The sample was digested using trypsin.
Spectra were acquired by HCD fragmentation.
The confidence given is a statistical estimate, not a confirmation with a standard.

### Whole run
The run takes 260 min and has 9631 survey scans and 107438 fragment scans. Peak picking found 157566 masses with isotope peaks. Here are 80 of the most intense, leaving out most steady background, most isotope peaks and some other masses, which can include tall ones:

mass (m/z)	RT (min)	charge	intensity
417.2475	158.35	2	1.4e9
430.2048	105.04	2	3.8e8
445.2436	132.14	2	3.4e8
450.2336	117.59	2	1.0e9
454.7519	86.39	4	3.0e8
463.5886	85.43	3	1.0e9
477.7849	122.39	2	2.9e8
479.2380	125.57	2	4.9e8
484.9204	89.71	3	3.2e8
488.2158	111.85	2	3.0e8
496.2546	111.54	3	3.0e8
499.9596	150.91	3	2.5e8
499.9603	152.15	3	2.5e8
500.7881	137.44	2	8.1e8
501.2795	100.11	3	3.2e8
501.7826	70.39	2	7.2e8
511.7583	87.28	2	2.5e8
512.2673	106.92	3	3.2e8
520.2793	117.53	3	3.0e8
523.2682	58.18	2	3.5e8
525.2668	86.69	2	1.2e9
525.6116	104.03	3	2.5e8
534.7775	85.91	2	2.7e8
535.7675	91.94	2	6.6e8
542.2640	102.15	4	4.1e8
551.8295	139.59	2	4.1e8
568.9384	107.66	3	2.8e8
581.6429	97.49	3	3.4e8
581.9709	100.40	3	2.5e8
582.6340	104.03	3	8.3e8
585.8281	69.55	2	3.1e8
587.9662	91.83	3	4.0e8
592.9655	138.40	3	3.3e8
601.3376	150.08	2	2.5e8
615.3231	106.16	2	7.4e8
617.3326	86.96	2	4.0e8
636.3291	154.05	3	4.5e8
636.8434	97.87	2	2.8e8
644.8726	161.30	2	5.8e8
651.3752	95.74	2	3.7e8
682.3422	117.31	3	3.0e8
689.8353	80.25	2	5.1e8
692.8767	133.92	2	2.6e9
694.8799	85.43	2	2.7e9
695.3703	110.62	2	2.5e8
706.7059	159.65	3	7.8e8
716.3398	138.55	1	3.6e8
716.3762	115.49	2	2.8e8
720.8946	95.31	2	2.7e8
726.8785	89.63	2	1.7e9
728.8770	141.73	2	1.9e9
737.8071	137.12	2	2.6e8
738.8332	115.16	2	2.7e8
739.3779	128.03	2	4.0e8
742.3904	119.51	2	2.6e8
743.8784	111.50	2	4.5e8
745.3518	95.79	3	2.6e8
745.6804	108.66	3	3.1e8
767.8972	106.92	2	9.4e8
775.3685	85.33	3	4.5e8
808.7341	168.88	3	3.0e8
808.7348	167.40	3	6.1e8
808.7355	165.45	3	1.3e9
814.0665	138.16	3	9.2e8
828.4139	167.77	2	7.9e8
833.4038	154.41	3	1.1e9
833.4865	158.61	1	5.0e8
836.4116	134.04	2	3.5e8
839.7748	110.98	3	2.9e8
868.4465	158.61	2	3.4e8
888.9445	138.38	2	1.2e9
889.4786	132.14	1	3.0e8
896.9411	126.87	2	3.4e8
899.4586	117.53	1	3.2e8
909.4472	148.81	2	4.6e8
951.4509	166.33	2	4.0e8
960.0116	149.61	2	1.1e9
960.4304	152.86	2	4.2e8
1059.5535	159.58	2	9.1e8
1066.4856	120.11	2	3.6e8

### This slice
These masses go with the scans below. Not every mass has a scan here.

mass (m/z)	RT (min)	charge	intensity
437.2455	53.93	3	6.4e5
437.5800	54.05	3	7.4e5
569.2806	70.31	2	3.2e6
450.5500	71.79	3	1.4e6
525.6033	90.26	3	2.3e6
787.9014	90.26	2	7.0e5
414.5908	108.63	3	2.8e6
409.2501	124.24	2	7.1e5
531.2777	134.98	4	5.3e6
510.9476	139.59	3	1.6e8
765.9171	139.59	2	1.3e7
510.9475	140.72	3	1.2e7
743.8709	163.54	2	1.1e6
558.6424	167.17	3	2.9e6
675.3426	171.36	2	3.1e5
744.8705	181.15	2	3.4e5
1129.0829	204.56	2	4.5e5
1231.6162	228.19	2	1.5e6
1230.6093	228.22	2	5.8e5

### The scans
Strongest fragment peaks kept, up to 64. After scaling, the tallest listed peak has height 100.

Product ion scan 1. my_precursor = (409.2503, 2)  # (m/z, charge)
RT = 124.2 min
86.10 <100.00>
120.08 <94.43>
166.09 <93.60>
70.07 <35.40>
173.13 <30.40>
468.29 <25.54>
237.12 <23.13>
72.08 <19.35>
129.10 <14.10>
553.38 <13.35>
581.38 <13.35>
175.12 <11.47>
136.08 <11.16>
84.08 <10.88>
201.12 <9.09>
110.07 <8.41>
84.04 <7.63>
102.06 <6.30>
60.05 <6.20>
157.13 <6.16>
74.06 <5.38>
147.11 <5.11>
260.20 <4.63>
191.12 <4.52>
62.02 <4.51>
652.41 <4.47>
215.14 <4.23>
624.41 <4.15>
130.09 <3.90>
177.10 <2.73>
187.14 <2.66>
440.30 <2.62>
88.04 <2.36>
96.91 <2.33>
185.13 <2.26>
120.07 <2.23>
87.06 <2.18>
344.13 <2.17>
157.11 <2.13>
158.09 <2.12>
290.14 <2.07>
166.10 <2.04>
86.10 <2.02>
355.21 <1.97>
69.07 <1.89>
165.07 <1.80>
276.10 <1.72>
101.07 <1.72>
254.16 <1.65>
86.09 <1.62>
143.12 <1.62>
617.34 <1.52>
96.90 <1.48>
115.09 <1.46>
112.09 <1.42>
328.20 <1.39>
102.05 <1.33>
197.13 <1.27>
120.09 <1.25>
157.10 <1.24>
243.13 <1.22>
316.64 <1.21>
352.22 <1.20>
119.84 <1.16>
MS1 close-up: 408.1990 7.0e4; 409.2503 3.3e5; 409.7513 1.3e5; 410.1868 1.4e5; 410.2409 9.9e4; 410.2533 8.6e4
Annotation: 70.07 [imm P], 74.06 [imm T], 86.10 [imm L/I], 112.09 [imm R-NH3], 120.08 [imm F], 157.13 [internal IA-CO], 166.09 [y1], 185.13 [internal IA], 187.14 [internal TL-CO], 197.13 [internal TL-H2O], 215.14 [internal TL], 237.12 [y2], 254.16 [b2], 355.21 [b3], 440.30 [a4], 468.29 [b4], 553.38 [a5], 581.38 [b5], 624.41 [a6], 652.41 [b6]
Candidate: RPTLIAF
Confidence in the match: 85%

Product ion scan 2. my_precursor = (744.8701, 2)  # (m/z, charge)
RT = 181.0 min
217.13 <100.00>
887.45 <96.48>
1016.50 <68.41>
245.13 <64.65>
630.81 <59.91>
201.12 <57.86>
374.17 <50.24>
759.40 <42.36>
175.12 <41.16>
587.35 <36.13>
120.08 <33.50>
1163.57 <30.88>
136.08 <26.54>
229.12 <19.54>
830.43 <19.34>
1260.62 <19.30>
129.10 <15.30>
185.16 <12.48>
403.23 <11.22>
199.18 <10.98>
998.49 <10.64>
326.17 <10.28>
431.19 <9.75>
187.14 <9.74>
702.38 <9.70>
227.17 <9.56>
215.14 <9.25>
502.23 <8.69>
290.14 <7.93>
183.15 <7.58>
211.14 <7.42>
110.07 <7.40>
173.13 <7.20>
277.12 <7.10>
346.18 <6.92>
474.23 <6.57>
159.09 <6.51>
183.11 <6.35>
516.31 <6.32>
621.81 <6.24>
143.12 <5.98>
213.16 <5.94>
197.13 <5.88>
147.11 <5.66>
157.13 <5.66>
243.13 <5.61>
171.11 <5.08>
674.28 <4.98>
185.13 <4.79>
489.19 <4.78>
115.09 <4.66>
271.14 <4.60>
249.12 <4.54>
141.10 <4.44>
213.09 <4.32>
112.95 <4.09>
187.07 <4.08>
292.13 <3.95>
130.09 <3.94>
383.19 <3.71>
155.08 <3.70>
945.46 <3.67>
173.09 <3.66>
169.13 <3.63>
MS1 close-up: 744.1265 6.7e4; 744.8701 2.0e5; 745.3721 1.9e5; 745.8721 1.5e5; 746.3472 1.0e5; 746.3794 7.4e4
Annotation: 120.08 [imm F], 157.13 [internal AL-CO], 175.12 [y1], 183.15 [internal LP-CO], 185.13 [internal AL], 187.07 [internal EG], 199.18 [internal LL-CO], 201.12 [a2], 211.14 [internal LP], 217.13 [internal PF-CO], 227.17 [internal LL], 229.12 [b2], 245.13 [internal PF], 249.12 [internal FE-CO], 277.12 [internal FE], 290.14 [y2], 326.17 [b3], 374.17 [internal PFE], 403.23 [y3], 431.19 [internal PFEG], 502.23 [internal PFEGA], 516.31 [y4], 587.35 [y5], 621.81 [y12-H2O 2+], 630.81 [y12 2+], 702.38 [y6], 759.40 [y7], 830.43 [y8], 887.45 [y9], 998.49 [y10-H2O], 1016.50 [y10], 1163.57 [y11], 1260.62 [y12]
Candidate: DLPFEGAGDALLDR
Confidence in the match: 99%

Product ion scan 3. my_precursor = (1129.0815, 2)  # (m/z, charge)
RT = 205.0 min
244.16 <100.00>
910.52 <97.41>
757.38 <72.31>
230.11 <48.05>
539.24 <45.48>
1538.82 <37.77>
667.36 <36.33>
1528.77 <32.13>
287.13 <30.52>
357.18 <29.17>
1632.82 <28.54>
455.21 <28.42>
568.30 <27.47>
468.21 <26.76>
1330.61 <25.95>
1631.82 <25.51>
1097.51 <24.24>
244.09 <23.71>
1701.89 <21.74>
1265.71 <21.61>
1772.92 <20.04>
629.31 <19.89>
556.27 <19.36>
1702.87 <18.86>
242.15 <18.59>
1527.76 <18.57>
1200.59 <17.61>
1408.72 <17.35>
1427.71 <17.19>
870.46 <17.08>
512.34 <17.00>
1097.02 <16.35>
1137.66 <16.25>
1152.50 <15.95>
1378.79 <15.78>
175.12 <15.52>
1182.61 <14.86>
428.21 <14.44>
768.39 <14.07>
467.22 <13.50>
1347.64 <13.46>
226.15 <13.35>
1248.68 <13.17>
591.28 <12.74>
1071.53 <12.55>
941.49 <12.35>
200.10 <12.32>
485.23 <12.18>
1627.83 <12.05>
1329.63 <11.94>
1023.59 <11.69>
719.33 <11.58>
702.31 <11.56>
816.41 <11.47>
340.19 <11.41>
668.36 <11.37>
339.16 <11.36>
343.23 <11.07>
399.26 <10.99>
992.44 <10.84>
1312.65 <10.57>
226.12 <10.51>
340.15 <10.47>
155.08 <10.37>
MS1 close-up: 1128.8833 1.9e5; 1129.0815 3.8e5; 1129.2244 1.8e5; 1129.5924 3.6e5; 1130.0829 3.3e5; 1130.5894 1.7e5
Annotation: no ion series assigned
Candidate: unidentified

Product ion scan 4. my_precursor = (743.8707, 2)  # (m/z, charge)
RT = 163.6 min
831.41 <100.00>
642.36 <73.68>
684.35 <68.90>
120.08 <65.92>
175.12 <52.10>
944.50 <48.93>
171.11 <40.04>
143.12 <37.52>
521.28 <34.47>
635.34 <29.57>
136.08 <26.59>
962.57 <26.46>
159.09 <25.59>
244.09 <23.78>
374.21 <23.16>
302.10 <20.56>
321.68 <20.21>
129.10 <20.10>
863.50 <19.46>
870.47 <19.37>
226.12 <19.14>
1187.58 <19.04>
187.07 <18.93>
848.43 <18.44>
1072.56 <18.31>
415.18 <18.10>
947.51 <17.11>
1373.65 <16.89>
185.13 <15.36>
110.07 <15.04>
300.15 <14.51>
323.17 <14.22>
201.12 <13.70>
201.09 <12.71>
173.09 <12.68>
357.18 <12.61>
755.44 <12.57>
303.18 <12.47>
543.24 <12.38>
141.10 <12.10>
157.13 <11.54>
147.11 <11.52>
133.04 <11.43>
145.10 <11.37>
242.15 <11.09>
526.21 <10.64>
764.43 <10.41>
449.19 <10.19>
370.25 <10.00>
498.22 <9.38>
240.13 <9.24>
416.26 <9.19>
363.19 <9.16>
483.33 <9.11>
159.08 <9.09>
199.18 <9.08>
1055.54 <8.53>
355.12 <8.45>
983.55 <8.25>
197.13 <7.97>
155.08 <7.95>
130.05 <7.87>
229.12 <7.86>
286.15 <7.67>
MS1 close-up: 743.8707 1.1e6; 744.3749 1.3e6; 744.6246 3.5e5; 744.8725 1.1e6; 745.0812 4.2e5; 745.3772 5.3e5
Annotation: 120.08 [imm F], 136.08 [imm Y], 143.12 [a2], 159.08 [internal GE-CO], 171.11 [b2], 175.12 [y1], 187.07 [internal GE], 242.15 [internal QL], 244.09 [internal DQ], 286.15 [y2-NH3], 300.15 [b3], 302.10 [internal GED], 303.18 [y2], 357.18 [internal DQL], 374.21 [y3], 415.18 [b4], 521.28 [y4], 526.21 [b5-NH3], 543.24 [b5], 684.35 [y5], 831.41 [y6], 944.50 [y7], 1055.54 [y8-NH3], 1072.56 [y8], 1187.58 [y9], 1373.65 [y11]
Candidate: IGEDQLFYFAQR
Confidence in the match: 99%

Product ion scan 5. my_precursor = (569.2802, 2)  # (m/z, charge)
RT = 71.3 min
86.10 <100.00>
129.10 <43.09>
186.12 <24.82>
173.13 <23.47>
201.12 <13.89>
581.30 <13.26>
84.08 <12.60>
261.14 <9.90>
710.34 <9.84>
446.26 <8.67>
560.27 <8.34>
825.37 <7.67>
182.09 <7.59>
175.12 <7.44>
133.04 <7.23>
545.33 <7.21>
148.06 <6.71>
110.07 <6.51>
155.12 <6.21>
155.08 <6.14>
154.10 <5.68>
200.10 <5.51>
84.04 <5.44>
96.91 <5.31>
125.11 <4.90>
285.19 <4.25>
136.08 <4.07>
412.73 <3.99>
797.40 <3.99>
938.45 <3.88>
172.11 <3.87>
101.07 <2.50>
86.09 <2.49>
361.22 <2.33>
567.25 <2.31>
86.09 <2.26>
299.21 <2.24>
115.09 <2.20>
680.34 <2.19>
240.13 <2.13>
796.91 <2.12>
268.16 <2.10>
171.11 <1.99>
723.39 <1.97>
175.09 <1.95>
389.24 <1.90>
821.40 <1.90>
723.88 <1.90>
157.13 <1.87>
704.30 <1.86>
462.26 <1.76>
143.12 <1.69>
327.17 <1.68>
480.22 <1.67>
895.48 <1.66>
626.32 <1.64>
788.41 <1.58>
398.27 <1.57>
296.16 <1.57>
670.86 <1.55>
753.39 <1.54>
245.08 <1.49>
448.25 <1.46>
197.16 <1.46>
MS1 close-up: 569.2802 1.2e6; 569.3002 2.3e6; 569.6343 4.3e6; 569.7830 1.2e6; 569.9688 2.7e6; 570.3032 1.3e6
Annotation: 84.04 [imm E-H2O], 86.10 [imm L/I], 101.07 [a1], 136.08 [imm Y], 172.11 [a2], 175.12 [y1], 182.09 [b2-H2O], 200.10 [b2], 245.08 [internal DE], 285.19 [a3], 296.16 [b3-NH3], 361.22 [y3], 560.27 [prec-H2O 2+], 581.30 [y5], 710.34 [y6], 825.37 [y7], 938.45 [y8]
Candidate: QAIDEGYSVR
Confidence in the match: 99%

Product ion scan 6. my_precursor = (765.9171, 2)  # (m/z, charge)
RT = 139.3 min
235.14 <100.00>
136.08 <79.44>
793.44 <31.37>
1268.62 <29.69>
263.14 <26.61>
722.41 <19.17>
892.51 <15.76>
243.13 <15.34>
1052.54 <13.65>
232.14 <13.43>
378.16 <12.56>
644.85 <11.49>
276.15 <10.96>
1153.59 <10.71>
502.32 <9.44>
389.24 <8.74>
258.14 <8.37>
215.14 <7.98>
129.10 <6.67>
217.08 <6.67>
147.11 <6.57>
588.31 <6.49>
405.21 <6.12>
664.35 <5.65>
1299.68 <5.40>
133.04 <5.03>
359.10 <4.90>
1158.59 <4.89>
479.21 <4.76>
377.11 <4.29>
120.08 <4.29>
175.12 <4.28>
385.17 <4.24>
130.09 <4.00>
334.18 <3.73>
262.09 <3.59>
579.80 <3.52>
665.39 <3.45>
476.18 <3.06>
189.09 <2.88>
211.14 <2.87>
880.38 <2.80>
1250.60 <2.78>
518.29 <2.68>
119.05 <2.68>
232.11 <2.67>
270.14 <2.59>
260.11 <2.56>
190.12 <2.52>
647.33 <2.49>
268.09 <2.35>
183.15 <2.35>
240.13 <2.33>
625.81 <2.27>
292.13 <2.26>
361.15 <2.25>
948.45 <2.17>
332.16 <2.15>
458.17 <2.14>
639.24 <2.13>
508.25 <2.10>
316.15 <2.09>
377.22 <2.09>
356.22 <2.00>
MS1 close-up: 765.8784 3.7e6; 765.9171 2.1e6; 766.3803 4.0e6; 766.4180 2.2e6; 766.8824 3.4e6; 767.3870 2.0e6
Annotation: 120.08 [imm F], 175.12 [y1], 215.14 [a2], 232.14 [y2], 243.13 [b2], 356.22 [b3], 508.25 [y4], 579.80 [y10-NH3 2+], 588.31 [y10 2+], 644.85 [y11 2+], 647.33 [y5-NH3], 664.35 [y5], 948.45 [y8-NH3], 1158.59 [y10-NH3], 1299.68 [b11]
Candidate: LELPIVSDRFEGR
Confidence in the match: 99%
Likely interfering peptide: YVDTC[+57.0215]VAGYLIEK, 2+, precursor 765.88. Ions: 147.11 [y1], 263.14 [b2], 276.15 [y2], 378.16 [b3], 389.24 [y3], 479.21 [b4], 502.32 [y4], 639.24 [b5], 722.41 [y6], 793.44 [y7], 892.51 [y8], 1052.54 [y9], 1153.59 [y10], 1268.62 [y11]

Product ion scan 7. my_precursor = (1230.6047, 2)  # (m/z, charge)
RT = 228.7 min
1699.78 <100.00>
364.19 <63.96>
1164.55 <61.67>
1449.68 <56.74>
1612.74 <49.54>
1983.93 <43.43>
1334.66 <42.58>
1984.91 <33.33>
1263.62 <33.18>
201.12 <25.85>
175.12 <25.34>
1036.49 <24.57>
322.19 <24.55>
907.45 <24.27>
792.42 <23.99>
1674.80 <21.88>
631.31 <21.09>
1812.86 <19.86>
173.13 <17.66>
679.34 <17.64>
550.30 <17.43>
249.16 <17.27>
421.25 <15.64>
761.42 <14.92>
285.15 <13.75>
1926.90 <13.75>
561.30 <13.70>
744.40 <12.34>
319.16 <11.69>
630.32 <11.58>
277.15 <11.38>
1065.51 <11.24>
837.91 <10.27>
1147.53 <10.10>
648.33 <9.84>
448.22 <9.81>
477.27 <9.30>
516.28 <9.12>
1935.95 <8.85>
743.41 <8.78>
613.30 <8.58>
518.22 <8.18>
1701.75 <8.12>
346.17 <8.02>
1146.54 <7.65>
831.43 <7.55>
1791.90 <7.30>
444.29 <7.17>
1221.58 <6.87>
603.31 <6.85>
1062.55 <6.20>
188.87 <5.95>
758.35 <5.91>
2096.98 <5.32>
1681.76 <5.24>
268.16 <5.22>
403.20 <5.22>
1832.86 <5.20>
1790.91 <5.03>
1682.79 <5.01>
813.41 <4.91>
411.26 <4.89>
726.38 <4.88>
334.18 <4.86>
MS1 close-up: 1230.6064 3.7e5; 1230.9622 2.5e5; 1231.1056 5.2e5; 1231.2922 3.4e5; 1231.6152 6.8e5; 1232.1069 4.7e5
Annotation: 173.13 [a2], 175.12 [y1], 201.12 [b2], 249.16 [internal IY-CO], 277.15 [internal IY], 285.15 [internal IGN], 322.19 [y2], 334.18 [internal YIG], 346.17 [b3-H2O], 364.19 [b3], 421.25 [y3], 448.22 [internal YIGN], 477.27 [b4], 516.28 [b5-H2O], 550.30 [y4], 630.32 [b6-H2O], 631.31 [b6-NH3], 648.33 [b6], 679.34 [y5], 743.41 [b7-H2O], 744.40 [b7-NH3], 761.42 [b7], 792.42 [y6], 831.43 [b8-NH3], 907.45 [y7], 1036.49 [y8], 1146.54 [y9-H2O], 1147.53 [y9-NH3], 1164.55 [y9], 1221.58 [prec-H2O 2+], 1263.62 [y10], 1334.66 [y11], 1449.68 [y12], 1612.74 [y13], 1681.76 [y14-H2O], 1699.78 [y14], 1812.86 [y15], 1926.90 [y16], 1983.93 [y17]
Candidate: SIYIGNLSYDAVQEDLEEVFR
Confidence in the match: 99%

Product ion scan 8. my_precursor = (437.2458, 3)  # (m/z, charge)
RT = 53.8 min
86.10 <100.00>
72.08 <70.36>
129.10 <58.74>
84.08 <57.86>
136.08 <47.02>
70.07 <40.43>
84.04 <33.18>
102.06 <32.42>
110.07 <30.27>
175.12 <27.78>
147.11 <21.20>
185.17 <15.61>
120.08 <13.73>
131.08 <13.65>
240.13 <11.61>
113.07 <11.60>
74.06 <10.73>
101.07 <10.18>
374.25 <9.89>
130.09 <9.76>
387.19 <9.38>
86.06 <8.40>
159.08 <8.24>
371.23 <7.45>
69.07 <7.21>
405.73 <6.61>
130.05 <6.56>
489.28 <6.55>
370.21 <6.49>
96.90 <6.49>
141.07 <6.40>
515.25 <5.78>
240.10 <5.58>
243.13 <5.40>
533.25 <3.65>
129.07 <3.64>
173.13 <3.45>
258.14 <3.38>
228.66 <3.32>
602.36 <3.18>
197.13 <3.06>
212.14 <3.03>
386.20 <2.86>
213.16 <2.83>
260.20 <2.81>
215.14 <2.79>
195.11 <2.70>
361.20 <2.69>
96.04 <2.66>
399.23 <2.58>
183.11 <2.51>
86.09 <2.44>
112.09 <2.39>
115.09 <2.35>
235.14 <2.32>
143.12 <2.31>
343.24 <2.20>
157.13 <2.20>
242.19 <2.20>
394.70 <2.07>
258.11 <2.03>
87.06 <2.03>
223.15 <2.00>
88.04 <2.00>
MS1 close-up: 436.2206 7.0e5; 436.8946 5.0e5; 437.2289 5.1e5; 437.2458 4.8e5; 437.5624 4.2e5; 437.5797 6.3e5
Annotation: 72.08 [imm V], 74.06 [imm T], 84.04 [imm E-H2O], 84.08 [imm K-NH3], 86.10 [imm L/I], 88.04 [imm D], 102.06 [imm E], 110.07 [imm H], 112.09 [imm R-NH3], 131.08 [a2], 141.07 [b2-H2O], 159.08 [b2], 175.12 [y1], 240.13 [b3-H2O], 258.14 [b3], 343.24 [a4], 370.21 [y6 2+], 371.23 [b4], 374.25 [y3], 405.73 [y7 2+], 489.28 [y4], 602.36 [y5]
Candidate: GTVIEAHLDKAR
Confidence in the match: 99%

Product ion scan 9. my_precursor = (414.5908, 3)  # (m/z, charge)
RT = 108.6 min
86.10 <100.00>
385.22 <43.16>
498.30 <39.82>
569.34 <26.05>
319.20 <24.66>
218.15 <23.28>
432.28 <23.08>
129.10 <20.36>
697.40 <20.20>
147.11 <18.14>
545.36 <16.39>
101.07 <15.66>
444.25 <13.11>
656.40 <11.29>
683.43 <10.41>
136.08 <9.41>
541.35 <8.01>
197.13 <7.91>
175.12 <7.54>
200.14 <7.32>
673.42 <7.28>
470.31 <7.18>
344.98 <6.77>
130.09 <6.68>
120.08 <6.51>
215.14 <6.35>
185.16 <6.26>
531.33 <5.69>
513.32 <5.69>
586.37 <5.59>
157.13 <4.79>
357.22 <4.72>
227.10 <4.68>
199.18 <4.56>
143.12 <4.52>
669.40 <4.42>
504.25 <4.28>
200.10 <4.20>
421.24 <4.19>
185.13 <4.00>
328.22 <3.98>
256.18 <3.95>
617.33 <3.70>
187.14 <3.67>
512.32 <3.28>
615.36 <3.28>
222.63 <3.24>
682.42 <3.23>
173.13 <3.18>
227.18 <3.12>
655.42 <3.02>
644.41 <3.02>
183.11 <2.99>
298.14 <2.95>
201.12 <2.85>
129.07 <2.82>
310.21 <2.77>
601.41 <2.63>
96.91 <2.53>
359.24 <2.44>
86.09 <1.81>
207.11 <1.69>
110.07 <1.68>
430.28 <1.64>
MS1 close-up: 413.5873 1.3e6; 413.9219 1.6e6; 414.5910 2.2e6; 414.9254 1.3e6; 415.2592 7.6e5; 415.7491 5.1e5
Annotation: 86.10 [imm L/I], 101.07 [imm Q], 120.08 [b2-NH3 2+], 129.10 [y1-H2O], 130.09 [y1-NH3], 147.11 [y1], 157.13 [internal IA-CO], 185.13 [internal IA], 187.14 [internal LT-CO], 197.13 [internal LT-H2O], 199.18 [internal IL-CO], 200.10 [internal AQ], 200.14 [y2-H2O], 201.12 [y2-NH3], 215.14 [internal LT], 218.15 [y2], 227.18 [internal IL], 256.18 [b2], 319.20 [y3], 357.22 [a3], 385.22 [b3], 432.28 [y4], 470.31 [a4], 498.30 [b4], 541.35 [a5], 545.36 [y5], 569.34 [b5], 656.40 [y6-NH3], 669.40 [a6], 673.42 [y6], 697.40 [b6]
Candidate: RVEIAQILTAK
Confidence in the match: 99%

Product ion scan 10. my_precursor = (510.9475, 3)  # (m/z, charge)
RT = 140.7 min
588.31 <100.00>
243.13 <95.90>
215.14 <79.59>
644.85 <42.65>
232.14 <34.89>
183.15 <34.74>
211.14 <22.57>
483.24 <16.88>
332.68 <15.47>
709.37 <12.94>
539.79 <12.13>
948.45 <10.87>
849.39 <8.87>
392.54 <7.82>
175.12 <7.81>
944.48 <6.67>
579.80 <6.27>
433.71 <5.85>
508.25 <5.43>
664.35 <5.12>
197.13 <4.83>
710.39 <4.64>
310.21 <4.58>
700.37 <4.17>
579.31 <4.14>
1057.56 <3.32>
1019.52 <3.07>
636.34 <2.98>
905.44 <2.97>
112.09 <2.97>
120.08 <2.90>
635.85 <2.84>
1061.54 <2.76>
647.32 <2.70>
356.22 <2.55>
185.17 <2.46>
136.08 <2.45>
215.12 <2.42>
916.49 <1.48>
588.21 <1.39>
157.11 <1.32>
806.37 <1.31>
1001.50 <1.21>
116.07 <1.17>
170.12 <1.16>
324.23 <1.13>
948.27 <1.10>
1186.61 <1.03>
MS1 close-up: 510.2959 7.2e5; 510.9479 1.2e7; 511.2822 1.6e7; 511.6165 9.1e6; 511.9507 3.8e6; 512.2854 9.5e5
Same neutral mass as scan 6, in a different charge state. Shared peaks include that scan's b2, b3, y1, y2, y4, y5, y10 2+ and y11 2+.
Annotation: 112.09 [imm R-NH3], 120.08 [imm F], 157.11 [y1-H2O], 175.12 [y1], 183.15 [internal LP-CO], 211.14 [internal LP], 215.14 [a2], 232.14 [y2], 243.13 [b2], 310.21 [internal PIV], 324.23 [internal LPI], 332.68 [y5 2+], 356.22 [b3], 392.54 [y10 3+], 433.71 [y7 2+], 483.24 [y8 2+], 508.25 [y4], 539.79 [y9 2+], 579.31 [y10-H2O 2+], 579.80 [y10-NH3 2+], 588.31 [y10 2+], 635.85 [y11-H2O 2+], 636.34 [y11-NH3 2+], 644.85 [y11 2+], 647.32 [y5-NH3], 664.35 [y5], 700.37 [y12-H2O 2+], 709.37 [y12 2+], 849.39 [y7-NH3], 948.45 [y8-NH3], 1061.54 [y9-NH3]
Candidate: LELPIVSDRFEGR
Confidence in the match: 99%

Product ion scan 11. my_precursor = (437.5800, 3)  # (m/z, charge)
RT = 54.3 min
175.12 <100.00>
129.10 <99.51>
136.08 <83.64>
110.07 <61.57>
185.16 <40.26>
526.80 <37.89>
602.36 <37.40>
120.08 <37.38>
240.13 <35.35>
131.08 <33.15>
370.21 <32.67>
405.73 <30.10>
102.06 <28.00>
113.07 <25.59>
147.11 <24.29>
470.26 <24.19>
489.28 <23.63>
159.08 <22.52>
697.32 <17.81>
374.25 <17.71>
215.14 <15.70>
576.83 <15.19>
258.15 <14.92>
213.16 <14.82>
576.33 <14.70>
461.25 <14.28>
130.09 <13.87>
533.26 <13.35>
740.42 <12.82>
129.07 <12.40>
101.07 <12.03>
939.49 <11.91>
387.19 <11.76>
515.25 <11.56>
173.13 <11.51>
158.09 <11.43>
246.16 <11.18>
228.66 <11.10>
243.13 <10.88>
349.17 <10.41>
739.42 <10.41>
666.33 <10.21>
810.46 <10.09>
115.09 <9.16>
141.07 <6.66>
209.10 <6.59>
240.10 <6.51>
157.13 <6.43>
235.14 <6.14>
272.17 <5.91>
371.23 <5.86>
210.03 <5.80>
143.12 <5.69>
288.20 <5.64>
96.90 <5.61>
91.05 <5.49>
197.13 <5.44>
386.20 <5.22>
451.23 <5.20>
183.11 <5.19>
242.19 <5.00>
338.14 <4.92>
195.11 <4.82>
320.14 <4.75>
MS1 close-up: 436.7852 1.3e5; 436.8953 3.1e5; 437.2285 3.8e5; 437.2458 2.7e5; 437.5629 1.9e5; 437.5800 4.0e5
Annotation: 102.06 [imm E], 110.07 [imm H], 131.08 [a2], 141.07 [b2-H2O], 158.09 [y1-NH3], 159.08 [b2], 175.12 [y1], 185.16 [internal VI-CO], 209.10 [internal AH], 213.16 [internal VI], 215.14 [internal IE-CO], 240.13 [b3-H2O], 243.13 [internal IE], 246.16 [y2], 258.15 [b3], 320.14 [internal EAH-H2O], 338.14 [internal EAH], 370.21 [y6 2+], 371.23 [b4], 374.25 [y3], 405.73 [y7 2+], 451.23 [internal IEAH], 461.25 [y8-H2O 2+], 470.26 [y8 2+], 489.28 [y4], 526.80 [y9 2+], 576.33 [y10 2+], 576.83 [y10 2+ iso1], 602.36 [y5], 739.42 [y6], 740.42 [y6 iso1], 810.46 [y7]
Candidate: GTVIEAHLDKAR at M+1
Confidence in the match: 99%

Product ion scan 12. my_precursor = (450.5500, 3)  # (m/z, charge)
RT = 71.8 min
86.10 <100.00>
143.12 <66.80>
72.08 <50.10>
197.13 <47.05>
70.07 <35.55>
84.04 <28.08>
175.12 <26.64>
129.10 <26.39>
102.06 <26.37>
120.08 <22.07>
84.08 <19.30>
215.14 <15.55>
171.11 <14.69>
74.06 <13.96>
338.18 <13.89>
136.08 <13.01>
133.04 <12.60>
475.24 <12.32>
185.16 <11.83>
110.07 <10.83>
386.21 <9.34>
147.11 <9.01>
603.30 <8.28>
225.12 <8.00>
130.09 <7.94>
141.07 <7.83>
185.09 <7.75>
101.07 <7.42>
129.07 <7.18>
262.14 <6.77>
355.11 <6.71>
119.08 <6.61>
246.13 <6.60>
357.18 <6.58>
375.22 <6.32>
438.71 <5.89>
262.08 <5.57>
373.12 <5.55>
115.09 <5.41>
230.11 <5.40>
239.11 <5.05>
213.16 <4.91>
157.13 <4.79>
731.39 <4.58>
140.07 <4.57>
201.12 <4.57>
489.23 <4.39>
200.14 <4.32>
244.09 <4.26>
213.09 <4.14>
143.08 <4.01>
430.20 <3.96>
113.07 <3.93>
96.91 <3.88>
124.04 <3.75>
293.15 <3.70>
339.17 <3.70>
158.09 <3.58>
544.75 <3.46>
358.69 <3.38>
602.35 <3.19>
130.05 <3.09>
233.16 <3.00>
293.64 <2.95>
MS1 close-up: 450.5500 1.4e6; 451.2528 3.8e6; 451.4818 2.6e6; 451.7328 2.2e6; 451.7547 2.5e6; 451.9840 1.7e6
Annotation: no ion series assigned
Candidate: no reliable match

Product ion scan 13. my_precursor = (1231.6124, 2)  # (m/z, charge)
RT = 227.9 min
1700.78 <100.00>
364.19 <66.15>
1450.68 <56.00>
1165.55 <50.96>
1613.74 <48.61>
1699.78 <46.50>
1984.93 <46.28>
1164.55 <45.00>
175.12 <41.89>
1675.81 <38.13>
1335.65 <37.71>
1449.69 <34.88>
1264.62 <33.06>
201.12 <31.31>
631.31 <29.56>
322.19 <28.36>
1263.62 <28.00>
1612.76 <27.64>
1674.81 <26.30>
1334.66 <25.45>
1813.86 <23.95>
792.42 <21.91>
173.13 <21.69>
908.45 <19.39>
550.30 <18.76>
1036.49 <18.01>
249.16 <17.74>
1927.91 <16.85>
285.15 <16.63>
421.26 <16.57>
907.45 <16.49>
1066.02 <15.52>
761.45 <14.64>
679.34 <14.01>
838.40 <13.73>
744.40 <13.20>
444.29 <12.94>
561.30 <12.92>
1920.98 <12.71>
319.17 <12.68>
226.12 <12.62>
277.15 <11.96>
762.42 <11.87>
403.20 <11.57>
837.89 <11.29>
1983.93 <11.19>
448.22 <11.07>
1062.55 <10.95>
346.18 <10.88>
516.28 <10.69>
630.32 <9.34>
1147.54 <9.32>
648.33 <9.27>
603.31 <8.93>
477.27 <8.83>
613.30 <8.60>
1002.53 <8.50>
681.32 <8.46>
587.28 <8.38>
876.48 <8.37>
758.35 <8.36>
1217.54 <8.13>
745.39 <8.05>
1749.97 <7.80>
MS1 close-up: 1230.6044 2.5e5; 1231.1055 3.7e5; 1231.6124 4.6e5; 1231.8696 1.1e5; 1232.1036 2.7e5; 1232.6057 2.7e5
Annotation: 173.13 [a2], 175.12 [y1], 201.12 [b2], 249.16 [internal IY-CO], 277.15 [internal IY], 285.15 [internal IGN], 322.19 [y2], 346.18 [b3-H2O], 364.19 [b3], 421.26 [y3], 448.22 [internal YIGN], 477.27 [b4], 516.28 [b5-H2O], 550.30 [y4], 630.32 [b6-H2O], 631.31 [b6-NH3], 648.33 [b6], 679.34 [y5], 792.42 [y6], 907.45 [y7], 908.45 [y7 iso1], 1036.49 [y8], 1164.55 [y9], 1165.55 [y9 iso1], 1263.62 [y10], 1264.62 [y10 iso1], 1334.66 [y11], 1335.65 [y11 iso1], 1449.69 [y12], 1450.68 [y12 iso1], 1612.76 [y13], 1699.78 [y14], 1700.78 [y14 iso1], 1983.93 [y17], 1984.93 [y17 iso1]
Candidate: SIYIGNLSYDAVQEDLEEVFR at M+2
Confidence in the match: 90%

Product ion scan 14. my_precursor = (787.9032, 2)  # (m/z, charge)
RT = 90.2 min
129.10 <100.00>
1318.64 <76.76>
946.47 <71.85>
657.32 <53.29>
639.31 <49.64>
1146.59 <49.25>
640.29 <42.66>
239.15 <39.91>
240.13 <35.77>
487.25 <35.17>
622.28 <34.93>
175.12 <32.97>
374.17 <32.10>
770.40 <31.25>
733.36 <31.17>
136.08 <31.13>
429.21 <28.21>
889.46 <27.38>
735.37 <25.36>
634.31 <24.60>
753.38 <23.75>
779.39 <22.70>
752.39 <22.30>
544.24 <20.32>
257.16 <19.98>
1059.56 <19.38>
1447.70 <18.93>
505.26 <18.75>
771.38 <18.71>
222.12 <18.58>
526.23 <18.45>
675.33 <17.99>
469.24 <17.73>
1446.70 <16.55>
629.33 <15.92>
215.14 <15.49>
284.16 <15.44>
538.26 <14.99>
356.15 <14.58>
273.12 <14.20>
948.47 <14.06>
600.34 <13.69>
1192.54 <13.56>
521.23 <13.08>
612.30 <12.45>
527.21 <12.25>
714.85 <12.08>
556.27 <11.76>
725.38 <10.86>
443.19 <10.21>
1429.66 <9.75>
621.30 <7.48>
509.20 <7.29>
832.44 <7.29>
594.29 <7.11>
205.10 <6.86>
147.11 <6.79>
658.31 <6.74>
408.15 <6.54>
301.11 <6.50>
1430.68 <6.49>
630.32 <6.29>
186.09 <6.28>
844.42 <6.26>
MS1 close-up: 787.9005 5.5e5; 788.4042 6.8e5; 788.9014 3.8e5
Annotation: 175.12 [y1], 239.15 [b2-H2O], 240.13 [b2-NH3], 257.16 [b2], 301.11 [internal QGD], 429.21 [b4], 505.26 [y4], 612.30 [b6-NH3], 629.33 [b6], 634.31 [y5], 714.85 [y14-H2O 2+], 733.36 [y6], 779.39 [prec-NH3 2+], 832.44 [y7], 889.46 [y8], 946.47 [y9], 1059.56 [y10], 1146.59 [y11], 1318.64 [y13], 1429.66 [y14-NH3], 1446.70 [y14], 1447.70 [y14 iso1]
Candidate: KQGDSLGGVVEC[+57.0215]VAR
Confidence in the match: 99%

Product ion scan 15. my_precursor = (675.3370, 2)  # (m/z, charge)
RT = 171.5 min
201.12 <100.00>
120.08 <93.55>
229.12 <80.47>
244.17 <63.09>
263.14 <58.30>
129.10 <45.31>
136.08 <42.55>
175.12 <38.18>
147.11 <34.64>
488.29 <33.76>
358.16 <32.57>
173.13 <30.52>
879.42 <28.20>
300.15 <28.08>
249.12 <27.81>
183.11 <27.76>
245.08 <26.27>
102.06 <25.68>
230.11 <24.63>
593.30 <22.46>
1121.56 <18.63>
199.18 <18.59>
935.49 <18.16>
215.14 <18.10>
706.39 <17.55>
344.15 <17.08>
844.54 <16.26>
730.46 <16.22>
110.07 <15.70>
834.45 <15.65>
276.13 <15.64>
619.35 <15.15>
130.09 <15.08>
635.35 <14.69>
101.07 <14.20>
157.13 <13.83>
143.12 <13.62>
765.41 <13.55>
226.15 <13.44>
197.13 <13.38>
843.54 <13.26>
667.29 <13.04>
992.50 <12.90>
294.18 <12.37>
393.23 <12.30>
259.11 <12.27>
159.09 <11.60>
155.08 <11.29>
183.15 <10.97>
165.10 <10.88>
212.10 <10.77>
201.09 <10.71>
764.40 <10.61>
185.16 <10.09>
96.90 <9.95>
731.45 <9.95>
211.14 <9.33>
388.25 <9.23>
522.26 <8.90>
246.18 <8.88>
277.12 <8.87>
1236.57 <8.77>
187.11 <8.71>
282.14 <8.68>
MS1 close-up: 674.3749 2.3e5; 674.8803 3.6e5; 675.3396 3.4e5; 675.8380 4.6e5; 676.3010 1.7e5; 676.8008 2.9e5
Annotation: 101.07 [imm Q], 102.06 [imm E], 120.08 [imm F], 175.12 [y1], 201.12 [a2], 229.12 [b2], 300.15 [internal LDA], 344.15 [b3], 393.23 [y3], 522.26 [y4], 593.30 [y5], 706.39 [y6], 834.45 [y7], 935.49 [y8], 1121.56 [y10]
Candidate: DLDATQLAEAFR
Confidence in the match: 99%

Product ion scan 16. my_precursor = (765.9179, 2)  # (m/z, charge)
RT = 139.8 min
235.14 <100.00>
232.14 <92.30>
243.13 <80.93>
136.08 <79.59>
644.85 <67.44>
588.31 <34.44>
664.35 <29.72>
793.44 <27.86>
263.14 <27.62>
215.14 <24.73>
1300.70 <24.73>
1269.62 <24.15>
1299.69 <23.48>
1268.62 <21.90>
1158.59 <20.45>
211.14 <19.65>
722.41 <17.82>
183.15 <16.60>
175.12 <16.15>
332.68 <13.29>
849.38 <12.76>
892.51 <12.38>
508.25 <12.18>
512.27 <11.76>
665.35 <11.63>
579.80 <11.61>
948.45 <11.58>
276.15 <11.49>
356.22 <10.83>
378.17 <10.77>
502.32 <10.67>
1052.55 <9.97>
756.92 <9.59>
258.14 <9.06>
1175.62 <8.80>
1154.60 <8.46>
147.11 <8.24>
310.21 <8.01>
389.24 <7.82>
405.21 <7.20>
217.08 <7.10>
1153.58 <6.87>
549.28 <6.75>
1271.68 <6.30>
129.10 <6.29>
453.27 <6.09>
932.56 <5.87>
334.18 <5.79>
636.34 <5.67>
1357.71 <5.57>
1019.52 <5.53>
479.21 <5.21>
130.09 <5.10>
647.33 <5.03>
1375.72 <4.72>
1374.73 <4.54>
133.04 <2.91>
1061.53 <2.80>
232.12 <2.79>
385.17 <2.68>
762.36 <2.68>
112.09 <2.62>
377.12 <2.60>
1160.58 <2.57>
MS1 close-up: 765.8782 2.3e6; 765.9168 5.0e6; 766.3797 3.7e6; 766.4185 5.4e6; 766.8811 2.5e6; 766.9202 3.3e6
Same neutral mass as scan 10, at another charge. Shared peaks include that scan's b2, b3, y1, y2, y4, y5, y10 2+ and y11 2+.
Annotation: 112.09 [imm R-NH3], 175.12 [y1], 183.15 [internal LP-CO], 211.14 [internal LP], 215.14 [a2], 232.14 [y2], 243.13 [b2], 310.21 [internal PIV], 356.22 [b3], 453.27 [b4], 508.25 [y4], 512.27 [internal PIVSD], 579.80 [y10-NH3 2+], 588.31 [y10 2+], 636.34 [y11-NH3 2+], 644.85 [y11 2+], 647.33 [y5-NH3], 664.35 [y5], 756.92 [prec-H2O 2+], 762.36 [y6-NH3], 849.38 [y7-NH3], 948.45 [y8-NH3], 1061.53 [y9-NH3], 1158.59 [y10-NH3], 1175.62 [y10], 1271.68 [y11-NH3], 1299.69 [b11], 1300.70 [b11 iso1]
Candidate: LELPIVSDRFEGR
Confidence in the match: 99%
Likely interfering peptide: YVDTC[+57.0215]VAGYLIEK, 2+, precursor 765.88. Ions: 147.11 [y1], 263.14 [b2], 276.15 [y2], 378.17 [b3], 389.24 [y3], 479.21 [b4], 502.32 [y4], 722.41 [y6], 793.44 [y7], 892.51 [y8], 1052.55 [y9], 1268.62 [y11]

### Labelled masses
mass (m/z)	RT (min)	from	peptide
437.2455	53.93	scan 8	GTVIEAHLDKAR
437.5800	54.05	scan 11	GTVIEAHLDKAR at M+1
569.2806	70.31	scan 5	QAIDEGYSVR
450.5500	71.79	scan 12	unlabelled
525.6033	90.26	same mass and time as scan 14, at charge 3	KQGDSLGGVVEC[+57.0215]VAR
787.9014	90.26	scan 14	KQGDSLGGVVEC[+57.0215]VAR
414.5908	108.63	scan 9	RVEIAQILTAK
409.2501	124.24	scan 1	RPTLIAF
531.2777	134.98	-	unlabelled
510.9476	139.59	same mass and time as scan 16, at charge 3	LELPIVSDRFEGR
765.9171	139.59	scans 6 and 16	LELPIVSDRFEGR
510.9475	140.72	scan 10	LELPIVSDRFEGR
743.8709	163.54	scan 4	IGEDQLFYFAQR
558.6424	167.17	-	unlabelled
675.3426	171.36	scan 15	DLDATQLAEAFR
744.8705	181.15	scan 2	DLPFEGAGDALLDR
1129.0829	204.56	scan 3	unlabelled
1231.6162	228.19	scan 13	SIYIGNLSYDAVQEDLEEVFR at M+2
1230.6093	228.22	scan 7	SIYIGNLSYDAVQEDLEEVFR